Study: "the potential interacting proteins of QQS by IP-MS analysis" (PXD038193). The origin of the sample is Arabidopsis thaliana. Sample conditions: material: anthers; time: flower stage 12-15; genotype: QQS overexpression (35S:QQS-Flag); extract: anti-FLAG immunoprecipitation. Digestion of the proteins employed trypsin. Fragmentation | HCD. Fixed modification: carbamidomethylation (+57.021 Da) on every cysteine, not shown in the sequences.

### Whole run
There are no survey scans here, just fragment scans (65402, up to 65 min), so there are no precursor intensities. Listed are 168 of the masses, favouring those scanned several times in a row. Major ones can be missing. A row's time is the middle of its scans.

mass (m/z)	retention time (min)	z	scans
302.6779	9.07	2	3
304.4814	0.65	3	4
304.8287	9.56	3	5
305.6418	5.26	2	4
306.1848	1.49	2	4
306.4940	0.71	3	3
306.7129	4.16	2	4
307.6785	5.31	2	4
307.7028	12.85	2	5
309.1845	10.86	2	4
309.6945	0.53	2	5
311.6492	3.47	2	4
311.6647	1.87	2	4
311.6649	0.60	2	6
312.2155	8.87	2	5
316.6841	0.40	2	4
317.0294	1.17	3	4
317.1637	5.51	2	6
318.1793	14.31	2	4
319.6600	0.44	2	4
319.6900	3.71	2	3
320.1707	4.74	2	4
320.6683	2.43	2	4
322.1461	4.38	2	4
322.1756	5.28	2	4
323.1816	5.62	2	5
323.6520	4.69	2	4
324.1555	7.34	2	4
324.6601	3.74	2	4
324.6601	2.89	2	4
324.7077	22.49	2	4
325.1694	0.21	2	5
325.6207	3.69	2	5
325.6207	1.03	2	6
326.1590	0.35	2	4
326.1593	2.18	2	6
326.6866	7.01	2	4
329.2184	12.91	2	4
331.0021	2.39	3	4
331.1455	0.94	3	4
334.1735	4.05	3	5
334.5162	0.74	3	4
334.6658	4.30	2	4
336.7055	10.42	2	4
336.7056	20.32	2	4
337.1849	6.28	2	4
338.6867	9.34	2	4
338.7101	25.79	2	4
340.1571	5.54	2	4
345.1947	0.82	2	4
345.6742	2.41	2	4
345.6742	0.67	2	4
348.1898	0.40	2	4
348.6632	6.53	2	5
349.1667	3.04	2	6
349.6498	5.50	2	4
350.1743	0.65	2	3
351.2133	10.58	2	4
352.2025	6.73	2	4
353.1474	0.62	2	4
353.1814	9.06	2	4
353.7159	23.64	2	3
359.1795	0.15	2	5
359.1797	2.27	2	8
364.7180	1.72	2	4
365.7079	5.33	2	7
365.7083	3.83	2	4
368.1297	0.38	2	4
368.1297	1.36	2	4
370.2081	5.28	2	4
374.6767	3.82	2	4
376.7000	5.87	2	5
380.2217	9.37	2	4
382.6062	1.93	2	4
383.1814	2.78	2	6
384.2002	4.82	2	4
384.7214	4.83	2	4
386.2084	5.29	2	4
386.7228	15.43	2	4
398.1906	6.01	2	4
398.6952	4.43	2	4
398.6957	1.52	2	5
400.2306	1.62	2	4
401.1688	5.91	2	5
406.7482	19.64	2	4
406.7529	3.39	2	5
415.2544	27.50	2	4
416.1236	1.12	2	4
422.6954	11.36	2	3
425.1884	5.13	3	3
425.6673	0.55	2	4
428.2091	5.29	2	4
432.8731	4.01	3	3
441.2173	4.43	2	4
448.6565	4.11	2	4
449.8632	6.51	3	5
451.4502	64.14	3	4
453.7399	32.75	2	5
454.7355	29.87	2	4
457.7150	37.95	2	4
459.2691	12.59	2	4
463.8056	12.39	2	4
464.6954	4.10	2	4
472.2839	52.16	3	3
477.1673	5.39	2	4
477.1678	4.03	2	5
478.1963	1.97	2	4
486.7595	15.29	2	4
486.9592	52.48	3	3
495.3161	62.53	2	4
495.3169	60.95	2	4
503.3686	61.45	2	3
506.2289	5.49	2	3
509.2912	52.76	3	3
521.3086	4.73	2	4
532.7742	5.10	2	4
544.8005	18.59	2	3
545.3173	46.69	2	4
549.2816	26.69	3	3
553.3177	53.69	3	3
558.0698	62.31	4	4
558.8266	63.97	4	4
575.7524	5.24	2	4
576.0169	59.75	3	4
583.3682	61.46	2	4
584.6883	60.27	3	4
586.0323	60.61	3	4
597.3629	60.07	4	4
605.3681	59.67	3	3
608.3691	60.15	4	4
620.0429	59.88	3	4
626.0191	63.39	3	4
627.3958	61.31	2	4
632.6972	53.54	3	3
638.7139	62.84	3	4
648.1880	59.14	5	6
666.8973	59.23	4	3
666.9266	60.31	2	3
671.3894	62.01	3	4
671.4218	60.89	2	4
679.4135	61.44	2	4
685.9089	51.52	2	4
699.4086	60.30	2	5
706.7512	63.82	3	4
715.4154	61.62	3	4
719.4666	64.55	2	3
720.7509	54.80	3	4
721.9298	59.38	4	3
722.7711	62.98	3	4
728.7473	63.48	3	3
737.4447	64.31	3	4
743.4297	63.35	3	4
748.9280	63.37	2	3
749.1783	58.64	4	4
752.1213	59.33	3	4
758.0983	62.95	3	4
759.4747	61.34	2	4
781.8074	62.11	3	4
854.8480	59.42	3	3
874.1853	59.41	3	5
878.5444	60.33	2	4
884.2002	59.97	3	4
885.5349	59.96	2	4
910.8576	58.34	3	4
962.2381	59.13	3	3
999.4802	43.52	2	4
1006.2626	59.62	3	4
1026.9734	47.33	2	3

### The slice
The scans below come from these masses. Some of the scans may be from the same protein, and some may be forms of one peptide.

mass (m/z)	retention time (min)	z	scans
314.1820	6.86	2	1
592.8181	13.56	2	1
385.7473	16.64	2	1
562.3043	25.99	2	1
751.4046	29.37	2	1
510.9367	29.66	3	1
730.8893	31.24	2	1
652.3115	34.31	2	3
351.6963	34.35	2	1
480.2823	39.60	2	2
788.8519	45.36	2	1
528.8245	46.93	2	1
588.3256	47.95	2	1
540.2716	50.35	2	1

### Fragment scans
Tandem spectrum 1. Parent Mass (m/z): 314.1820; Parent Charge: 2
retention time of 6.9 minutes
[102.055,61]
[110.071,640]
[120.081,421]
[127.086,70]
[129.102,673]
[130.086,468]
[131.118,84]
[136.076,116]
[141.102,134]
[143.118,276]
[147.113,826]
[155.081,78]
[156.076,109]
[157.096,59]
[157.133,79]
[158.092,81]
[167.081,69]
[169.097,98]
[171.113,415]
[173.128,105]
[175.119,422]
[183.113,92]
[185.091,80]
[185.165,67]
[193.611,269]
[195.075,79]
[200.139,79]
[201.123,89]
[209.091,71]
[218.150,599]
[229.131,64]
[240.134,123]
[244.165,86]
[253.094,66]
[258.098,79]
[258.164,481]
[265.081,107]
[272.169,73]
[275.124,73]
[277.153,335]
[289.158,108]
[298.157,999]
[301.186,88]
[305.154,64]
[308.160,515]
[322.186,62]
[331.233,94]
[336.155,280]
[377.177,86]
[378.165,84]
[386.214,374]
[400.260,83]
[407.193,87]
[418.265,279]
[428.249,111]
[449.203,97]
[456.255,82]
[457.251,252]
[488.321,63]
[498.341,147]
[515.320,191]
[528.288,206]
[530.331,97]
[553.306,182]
Putative IDs:
1. VAAPGGR (very likely)
Assignments: y1 +R 175.119 | y3 +GG 289.158 | y4 +P 386.214 | y4++ 193.611 | y5 +A 457.251 | y5++ 229.131 | y6 +A 528.288 | b2 +VA 171.113 | y1-NH3 158.092 | a2 143.118

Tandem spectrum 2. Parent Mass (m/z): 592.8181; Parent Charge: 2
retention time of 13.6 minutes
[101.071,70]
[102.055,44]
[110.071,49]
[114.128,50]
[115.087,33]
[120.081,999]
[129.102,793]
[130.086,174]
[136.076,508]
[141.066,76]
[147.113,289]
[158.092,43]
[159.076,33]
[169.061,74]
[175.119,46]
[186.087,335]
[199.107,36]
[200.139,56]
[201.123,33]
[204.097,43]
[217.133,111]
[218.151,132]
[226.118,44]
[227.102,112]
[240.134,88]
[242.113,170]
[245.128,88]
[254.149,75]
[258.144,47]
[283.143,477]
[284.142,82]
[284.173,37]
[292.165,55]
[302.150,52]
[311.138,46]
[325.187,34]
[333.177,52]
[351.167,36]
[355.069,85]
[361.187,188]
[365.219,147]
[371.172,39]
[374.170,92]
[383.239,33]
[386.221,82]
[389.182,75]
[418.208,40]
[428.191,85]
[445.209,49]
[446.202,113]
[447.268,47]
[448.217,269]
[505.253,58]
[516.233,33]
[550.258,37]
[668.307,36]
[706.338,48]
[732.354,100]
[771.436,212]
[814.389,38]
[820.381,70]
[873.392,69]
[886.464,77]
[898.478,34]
Putative IDs:
1. ANIDPQVTAQK (very likely)
Assignments: y1 +K 147.113 | y7 771.436 | y7++ 386.221 | y8 +D 886.464 | b2 +AN 186.087 | y1-H2O 129.102 | y1-NH3 130.086 | y2-NH3 258.144 | b2-NH3 169.061 | a2 158.092 | Imm-Q 101.071

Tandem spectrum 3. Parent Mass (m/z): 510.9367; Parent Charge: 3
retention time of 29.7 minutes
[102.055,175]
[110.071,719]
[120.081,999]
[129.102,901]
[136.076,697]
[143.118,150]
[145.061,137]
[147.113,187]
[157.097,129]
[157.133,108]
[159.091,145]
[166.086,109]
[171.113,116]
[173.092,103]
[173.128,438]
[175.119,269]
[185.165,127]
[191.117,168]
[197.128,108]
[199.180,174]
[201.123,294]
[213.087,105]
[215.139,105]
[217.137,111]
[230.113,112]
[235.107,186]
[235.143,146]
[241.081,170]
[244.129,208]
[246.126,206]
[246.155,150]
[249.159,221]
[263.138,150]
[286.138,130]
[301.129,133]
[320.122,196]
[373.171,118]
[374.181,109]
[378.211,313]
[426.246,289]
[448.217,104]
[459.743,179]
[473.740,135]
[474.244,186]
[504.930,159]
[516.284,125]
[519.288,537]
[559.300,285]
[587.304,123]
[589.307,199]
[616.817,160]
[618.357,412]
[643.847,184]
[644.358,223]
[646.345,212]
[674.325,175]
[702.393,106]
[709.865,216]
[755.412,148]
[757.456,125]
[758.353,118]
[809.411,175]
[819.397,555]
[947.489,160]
Putative IDs:
1. QEEIIYHVGSSLR (near certain)
Assignments: y1 +R 175.119 | y5 519.288 | y6 +V 618.357 | y7 +H 755.412 | y7++ 378.211 | y8++ +Y 459.743 | y9++ +I 516.284 | b2-NH3 241.081 | b7-H2O++ 448.217 | a2 230.113 | p-H2O+++ 504.930 | int. VGS 244.129 | Imm-E 102.055 | Imm-H 110.071 | Imm-Y 136.076

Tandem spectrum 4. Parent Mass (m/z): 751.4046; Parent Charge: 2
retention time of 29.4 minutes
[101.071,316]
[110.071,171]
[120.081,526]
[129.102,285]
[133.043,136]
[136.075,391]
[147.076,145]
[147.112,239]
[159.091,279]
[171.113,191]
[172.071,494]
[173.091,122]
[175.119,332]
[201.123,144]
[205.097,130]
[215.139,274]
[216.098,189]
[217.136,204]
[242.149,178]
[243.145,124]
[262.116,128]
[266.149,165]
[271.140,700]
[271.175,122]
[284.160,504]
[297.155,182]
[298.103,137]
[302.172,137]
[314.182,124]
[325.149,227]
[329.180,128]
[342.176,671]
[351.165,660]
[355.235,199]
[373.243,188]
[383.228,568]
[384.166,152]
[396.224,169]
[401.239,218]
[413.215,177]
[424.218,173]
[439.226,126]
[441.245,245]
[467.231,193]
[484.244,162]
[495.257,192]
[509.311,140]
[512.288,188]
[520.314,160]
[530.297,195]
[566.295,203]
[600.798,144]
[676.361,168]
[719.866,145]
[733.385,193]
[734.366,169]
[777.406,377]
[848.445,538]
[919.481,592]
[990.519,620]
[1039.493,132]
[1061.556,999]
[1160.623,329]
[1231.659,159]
Putative IDs:
1. GNVAVAAAATSTEALR (near certain)
Assignments: y1 +R 175.119 | y6 676.361 | y7 +T 777.406 | y8 +A 848.445 | y9 +A 919.481 | y10 +A 990.519 | y11 +A 1061.556 | y12 +V 1160.623 | y13 +A 1231.659 | b2 +GN 172.071 | b3 +V 271.140 | b4 +A 342.176 | b5 +V 441.245 | y2-NH3 271.175 | b4-NH3 325.149 | b5-NH3 424.218 | b6-NH3 495.257 | b7-NH3 566.295 | a3 243.145 | a4 314.182 | int. VA 171.113 | int. AT 173.091 | int. AVA 242.149

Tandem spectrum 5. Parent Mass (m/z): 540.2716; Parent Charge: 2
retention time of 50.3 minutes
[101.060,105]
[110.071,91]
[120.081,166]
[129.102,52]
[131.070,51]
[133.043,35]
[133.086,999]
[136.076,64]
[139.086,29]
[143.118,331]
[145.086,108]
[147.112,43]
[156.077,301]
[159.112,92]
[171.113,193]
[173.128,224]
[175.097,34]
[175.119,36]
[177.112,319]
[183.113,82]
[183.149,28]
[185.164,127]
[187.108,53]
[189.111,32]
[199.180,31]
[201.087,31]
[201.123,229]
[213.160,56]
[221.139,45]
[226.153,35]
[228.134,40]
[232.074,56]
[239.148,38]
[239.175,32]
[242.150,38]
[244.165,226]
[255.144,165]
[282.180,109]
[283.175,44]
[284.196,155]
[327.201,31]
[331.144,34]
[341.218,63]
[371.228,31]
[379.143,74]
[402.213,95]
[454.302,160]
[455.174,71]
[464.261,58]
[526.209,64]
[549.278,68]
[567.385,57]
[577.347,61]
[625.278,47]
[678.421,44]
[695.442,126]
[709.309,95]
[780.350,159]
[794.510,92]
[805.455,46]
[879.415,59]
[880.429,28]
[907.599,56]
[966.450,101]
Putative IDs:
1. ISVACFFVH (near certain)
Assignments: y1 +H 156.077 | y2 +V 255.144 | y3 +F 402.213 | y4 +F 549.278 | y5 +C 709.309 | y6 +A 780.350 | y7 +V 879.415 | y8 +S 966.450 | b2 +IS 201.123 | b4 +VA 371.228 | b2-H2O 183.113 | b3-H2O 282.180 | a2 173.128 | int. VAC 331.144 | int. ACF 379.143 | int. CFF 455.174 | int. ACFF 526.209 | Imm-H 110.071 | Imm-F 120.081 | Imm-C(cam) 133.043

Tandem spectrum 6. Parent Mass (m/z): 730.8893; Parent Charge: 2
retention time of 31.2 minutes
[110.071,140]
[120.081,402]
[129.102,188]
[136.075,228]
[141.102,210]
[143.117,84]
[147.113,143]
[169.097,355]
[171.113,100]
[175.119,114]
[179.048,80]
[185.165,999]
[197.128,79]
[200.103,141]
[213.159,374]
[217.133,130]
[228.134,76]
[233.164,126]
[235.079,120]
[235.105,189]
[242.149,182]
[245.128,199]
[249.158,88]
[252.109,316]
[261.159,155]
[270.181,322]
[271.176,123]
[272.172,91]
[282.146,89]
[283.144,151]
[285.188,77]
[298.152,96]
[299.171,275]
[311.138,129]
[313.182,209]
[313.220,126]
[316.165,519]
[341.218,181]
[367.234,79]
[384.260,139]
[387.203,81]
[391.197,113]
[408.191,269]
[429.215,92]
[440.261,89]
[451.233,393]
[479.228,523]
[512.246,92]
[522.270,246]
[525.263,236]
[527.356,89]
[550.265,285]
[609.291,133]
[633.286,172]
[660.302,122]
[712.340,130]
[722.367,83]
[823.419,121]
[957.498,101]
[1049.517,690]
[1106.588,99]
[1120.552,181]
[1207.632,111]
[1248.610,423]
Putative IDs:
1. VIGAAPETITETMK (near certain)
Assignments: y1 +K 147.113 | y5 609.291 | y6 +I 722.367 | y7 +T 823.419 | y9 +PE 1049.517 | y9++ 525.263 | y10 +A 1120.552 | y12 +GA 1248.610 | b2 +VI 213.159 | b3 +G 270.181 | b4 +A 341.218 | y1-H2O 129.102 | a2 185.165 | int. GAA 200.103 | int. IGA 242.149

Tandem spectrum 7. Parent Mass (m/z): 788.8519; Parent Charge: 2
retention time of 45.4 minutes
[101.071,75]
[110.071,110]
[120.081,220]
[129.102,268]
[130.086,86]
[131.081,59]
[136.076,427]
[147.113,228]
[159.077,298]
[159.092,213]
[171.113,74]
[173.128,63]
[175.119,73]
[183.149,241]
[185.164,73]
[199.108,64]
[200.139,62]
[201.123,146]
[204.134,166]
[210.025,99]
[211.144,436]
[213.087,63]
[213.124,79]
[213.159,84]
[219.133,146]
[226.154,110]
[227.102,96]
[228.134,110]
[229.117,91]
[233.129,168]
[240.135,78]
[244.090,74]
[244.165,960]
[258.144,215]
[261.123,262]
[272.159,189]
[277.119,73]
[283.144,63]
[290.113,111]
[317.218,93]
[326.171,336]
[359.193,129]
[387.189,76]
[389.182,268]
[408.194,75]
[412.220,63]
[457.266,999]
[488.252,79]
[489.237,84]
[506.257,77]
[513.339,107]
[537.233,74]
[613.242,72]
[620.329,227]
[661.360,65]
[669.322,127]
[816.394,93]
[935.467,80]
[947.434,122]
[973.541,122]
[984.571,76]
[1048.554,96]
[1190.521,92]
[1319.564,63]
Putative IDs:
1. TGVENEMFYFDPK (near certain)
Assignments: y1 +K 147.113 | y2 +P 244.165 | y3 +D 359.193 | y4 +F 506.257 | y5 +Y 669.322 | y6 +F 816.394 | y7 +M 947.434 | y9 +NE 1190.521 | y10 +E 1319.564 | b2 +TG 159.077 | b3 +V 258.144 | b4 +E 387.189 | y1-H2O 129.102 | y1-NH3 130.086 | y2-H2O 226.154 | y4-H2O 488.252 | y4-NH3 489.237 | b3-H2O 240.135 | b6-NH3 613.242 | a2 131.081 | Imm-F 120.081 | Imm-Y 136.076

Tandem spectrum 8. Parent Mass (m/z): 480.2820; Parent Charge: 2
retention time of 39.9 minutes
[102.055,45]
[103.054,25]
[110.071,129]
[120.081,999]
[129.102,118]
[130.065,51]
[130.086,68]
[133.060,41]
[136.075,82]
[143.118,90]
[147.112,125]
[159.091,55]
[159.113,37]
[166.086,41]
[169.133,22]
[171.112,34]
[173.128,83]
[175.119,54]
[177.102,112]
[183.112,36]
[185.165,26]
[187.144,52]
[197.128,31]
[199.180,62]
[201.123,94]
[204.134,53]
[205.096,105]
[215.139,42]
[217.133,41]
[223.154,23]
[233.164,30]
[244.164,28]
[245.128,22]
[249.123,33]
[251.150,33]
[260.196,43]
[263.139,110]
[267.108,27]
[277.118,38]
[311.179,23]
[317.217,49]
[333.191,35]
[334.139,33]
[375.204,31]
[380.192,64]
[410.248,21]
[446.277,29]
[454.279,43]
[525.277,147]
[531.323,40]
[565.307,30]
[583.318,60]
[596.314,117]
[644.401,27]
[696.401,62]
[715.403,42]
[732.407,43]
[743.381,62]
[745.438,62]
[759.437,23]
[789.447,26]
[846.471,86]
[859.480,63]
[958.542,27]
Putative IDs:
1. ISELAWIK (very likely)
Assignments: y1 +K 147.112 | y2 +I 260.196 | y3 +W 446.277 | y6 +ELA 759.437 | y7 +S 846.471 | b2 +IS 201.123 | y1-H2O 129.102 | y1-NH3 130.086 | b2-H2O 183.112 | a2 173.128 | Imm-E 102.055 | Imm-W 159.091
Probable co-eluting peptide: FGFEVNTLRPMK (3+, m/z 480.25): b2 205.096 | y3 375.204 | y6 745.438 | y7 859.480 | y8 958.542

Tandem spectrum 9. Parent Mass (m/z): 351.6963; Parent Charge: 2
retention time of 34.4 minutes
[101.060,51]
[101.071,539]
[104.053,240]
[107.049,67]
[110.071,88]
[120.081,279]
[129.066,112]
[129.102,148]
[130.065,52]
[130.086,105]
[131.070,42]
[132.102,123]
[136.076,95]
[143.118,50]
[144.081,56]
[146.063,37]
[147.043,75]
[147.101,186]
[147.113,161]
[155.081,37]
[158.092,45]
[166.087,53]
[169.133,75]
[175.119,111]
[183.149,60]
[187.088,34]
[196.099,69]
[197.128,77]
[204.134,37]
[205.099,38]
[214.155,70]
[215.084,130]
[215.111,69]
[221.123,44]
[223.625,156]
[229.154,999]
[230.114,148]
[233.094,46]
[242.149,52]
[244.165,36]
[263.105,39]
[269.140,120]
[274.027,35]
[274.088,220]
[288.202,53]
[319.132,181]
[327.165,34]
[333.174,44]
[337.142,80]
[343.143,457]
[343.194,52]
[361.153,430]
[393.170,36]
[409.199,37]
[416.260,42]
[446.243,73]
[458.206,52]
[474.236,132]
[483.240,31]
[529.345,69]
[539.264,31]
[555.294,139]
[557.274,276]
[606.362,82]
Putative IDs:
1. GALTMPL (very likely)
Assignments: y1 +L 132.102 | y2 +P 229.154 | b2 +GA 129.066 | b3 +L 242.149 | b4 +T 343.194 | b5 +M 474.236 | a2 101.071 | a3 214.155 | a5 446.243 | Imm-M 104.053

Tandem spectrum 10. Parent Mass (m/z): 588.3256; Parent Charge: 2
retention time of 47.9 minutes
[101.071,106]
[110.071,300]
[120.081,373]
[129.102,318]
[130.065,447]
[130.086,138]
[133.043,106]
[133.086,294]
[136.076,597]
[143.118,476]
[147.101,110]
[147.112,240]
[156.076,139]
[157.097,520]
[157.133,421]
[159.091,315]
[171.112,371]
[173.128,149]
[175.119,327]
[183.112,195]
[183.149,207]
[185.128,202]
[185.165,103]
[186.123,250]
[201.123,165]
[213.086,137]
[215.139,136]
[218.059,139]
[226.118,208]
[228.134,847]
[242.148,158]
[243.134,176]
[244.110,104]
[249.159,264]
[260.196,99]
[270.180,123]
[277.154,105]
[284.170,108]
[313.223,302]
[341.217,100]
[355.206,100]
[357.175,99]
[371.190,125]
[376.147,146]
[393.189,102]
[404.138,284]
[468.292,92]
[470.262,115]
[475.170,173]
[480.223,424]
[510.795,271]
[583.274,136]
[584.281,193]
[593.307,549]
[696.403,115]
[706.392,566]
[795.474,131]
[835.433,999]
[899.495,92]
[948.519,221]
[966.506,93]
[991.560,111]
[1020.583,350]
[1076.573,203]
Putative IDs:
1. VGAIEILSSMR (near certain)
Assignments: y1 +R 175.119 | y3 +SM 393.189 | y4 +S 480.223 | y5 +L 593.307 | y6 +I 706.392 | y7 +E 835.433 | y8 +I 948.519 | y10 +GA 1076.573 | b2 +VG 157.097 | b3 +A 228.134 | b4 +I 341.217 | b5 +E 470.262 | a2 129.102 | a4 313.223 | int. GAI 242.148 | int. GAIE 371.190
Probable co-eluting peptide: GLVCGWAPQVEVLAHK (3+, m/z 588.65): y1 147.112 | b2 171.112 | b3 270.180 | y2 284.170 | y3 355.206 | y4 468.292 | y6 696.403 | y7 795.474 | y9 1020.583

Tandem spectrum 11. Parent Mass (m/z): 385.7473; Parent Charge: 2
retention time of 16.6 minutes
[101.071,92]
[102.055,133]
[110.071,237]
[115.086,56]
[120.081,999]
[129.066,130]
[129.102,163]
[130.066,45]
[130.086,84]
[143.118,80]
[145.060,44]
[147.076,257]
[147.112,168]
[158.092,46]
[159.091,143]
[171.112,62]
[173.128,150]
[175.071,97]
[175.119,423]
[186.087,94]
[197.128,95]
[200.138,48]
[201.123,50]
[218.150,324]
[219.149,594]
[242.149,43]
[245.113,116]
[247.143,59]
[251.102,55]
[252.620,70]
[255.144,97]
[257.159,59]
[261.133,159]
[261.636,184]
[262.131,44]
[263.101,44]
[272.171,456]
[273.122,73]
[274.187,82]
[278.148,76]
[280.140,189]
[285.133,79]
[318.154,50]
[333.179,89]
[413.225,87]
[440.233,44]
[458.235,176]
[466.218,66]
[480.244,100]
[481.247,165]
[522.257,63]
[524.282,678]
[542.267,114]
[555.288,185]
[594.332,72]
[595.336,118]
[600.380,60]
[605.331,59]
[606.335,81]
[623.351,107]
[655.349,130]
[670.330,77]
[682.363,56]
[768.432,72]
Putative IDs: unidentified

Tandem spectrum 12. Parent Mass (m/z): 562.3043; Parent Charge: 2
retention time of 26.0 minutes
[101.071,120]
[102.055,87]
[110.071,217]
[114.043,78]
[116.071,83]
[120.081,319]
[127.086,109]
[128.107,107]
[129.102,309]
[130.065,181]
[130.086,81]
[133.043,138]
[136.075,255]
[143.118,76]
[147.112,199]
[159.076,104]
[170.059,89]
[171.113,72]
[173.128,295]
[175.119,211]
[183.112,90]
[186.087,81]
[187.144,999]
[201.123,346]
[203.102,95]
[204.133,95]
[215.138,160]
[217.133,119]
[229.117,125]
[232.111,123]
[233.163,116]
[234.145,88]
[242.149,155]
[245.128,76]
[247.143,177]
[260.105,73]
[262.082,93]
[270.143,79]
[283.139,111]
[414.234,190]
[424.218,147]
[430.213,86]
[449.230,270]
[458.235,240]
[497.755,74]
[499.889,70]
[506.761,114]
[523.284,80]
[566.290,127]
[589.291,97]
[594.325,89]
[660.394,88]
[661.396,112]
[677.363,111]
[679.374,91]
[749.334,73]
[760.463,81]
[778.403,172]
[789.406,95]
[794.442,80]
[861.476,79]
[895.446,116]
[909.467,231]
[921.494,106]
Putative IDs:
1. TIDSLAVGYGK (near certain)
Assignments: y1 +K 147.112 | y2 +G 204.133 | y4 +GY 424.218 | y5 +V 523.284 | y6 +A 594.325 | y8 +SL 794.442 | y9 +D 909.467 | b2 +TI 215.138 | y1-H2O 129.102 | y1-NH3 130.086 | a2 187.144 | Imm-Y 136.075

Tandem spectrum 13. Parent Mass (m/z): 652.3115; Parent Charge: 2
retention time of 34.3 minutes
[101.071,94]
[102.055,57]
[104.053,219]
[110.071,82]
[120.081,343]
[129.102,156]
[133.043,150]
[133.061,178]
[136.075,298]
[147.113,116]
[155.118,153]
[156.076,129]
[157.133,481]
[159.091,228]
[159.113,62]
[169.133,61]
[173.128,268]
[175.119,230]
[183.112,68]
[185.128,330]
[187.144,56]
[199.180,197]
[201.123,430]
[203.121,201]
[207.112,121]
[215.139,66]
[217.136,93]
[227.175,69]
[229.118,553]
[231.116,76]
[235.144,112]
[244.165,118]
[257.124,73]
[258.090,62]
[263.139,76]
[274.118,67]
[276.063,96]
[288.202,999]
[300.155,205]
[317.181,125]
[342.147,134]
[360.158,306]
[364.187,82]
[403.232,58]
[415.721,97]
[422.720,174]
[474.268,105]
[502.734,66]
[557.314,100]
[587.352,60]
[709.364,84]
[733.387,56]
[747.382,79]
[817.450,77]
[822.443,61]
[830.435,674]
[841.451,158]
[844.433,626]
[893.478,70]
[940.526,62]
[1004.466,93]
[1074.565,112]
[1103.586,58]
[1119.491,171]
Putative IDs:
1. ALDCPCIADLR (near certain)
Assignments: y1 +R 175.119 | y2 +L 288.202 | y3 +D 403.232 | y4 +A 474.268 | y5 +I 587.352 | y6 +C 747.382 | y7 +P 844.433 | y7++ 422.720 | y8 +C 1004.466 | y8++ 502.734 | y9 +D 1119.491 | b2 +AL 185.128 | b3 +D 300.155 | a2 157.133 | Imm-C(cam) 133.043

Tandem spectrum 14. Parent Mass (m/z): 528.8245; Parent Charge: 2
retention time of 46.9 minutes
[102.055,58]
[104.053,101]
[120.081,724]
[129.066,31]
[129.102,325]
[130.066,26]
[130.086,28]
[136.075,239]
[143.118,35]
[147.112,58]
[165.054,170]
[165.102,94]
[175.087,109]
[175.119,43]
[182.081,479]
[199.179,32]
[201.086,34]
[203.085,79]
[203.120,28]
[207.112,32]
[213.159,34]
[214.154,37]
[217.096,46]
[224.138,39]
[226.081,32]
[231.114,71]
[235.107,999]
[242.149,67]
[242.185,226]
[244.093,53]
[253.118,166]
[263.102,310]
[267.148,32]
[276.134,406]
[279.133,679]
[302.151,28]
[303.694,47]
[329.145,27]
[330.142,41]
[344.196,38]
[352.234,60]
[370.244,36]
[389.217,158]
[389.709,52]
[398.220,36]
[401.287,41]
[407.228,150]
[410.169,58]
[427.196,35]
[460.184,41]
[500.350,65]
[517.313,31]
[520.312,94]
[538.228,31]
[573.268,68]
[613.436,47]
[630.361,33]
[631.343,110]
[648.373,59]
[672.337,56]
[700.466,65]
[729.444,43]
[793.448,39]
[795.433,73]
Putative IDs:
1. ENLSLVLLR (likely)
Assignments: y1 +R 175.119 | y3 +LL 401.287 | y4 +V 500.350 | y5 +L 613.436 | y6 +S 700.466 | b2 +EN 244.093 | b2-H2O 226.081 | a1 102.055 | p-NH3++ 520.312

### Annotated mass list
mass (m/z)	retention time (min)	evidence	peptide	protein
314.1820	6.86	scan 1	VAAPGGR	VTE4
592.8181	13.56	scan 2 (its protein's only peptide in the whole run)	ANIDPQVTAQK	At4g16580 (rests on one peptide)
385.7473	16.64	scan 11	unlabelled	-
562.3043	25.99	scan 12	TIDSLAVGYGK	FAR3
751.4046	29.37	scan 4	GNVAVAAAATSTEALR	VTE4
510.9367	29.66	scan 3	QEEIIYHVGSSLR	FAR3
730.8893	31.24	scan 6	VIGAAPETITETMK	FAR3
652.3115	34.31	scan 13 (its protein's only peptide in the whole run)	ALDCPCIADLR	MIA40 (rests on one peptide)
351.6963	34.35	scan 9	GALTMPL	VTE4
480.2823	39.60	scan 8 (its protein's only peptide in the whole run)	ISELAWIK	UBP26 (rests on one peptide)
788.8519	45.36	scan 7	TGVENEMFYFDPK	FAR3
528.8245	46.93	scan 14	ENLSLVLLR (uncertain)	FAR3, if the peptide is right
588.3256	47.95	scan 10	VGAIEILSSMR	FAR3
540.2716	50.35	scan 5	ISVACFFVH	GSL-OH

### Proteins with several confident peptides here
- Scans 1, 4 and 9: 3 peptides of Tocopherol O-methyltransferase, chloroplastic (VTE4, Q9ZSK1). These scans cover residues 46-61, 220-226 and 321-327 of its 348 residues.
- Scans 3, 6, 7, 10 and 12: 5 peptides of Fatty acyl-CoA reductase 3 (FAR3, Q93ZB9). These scans cover residues 212-225, 286-296, 333-345, 376-386 and 460-472 of its 493 residues. Scan 14 may belong here too.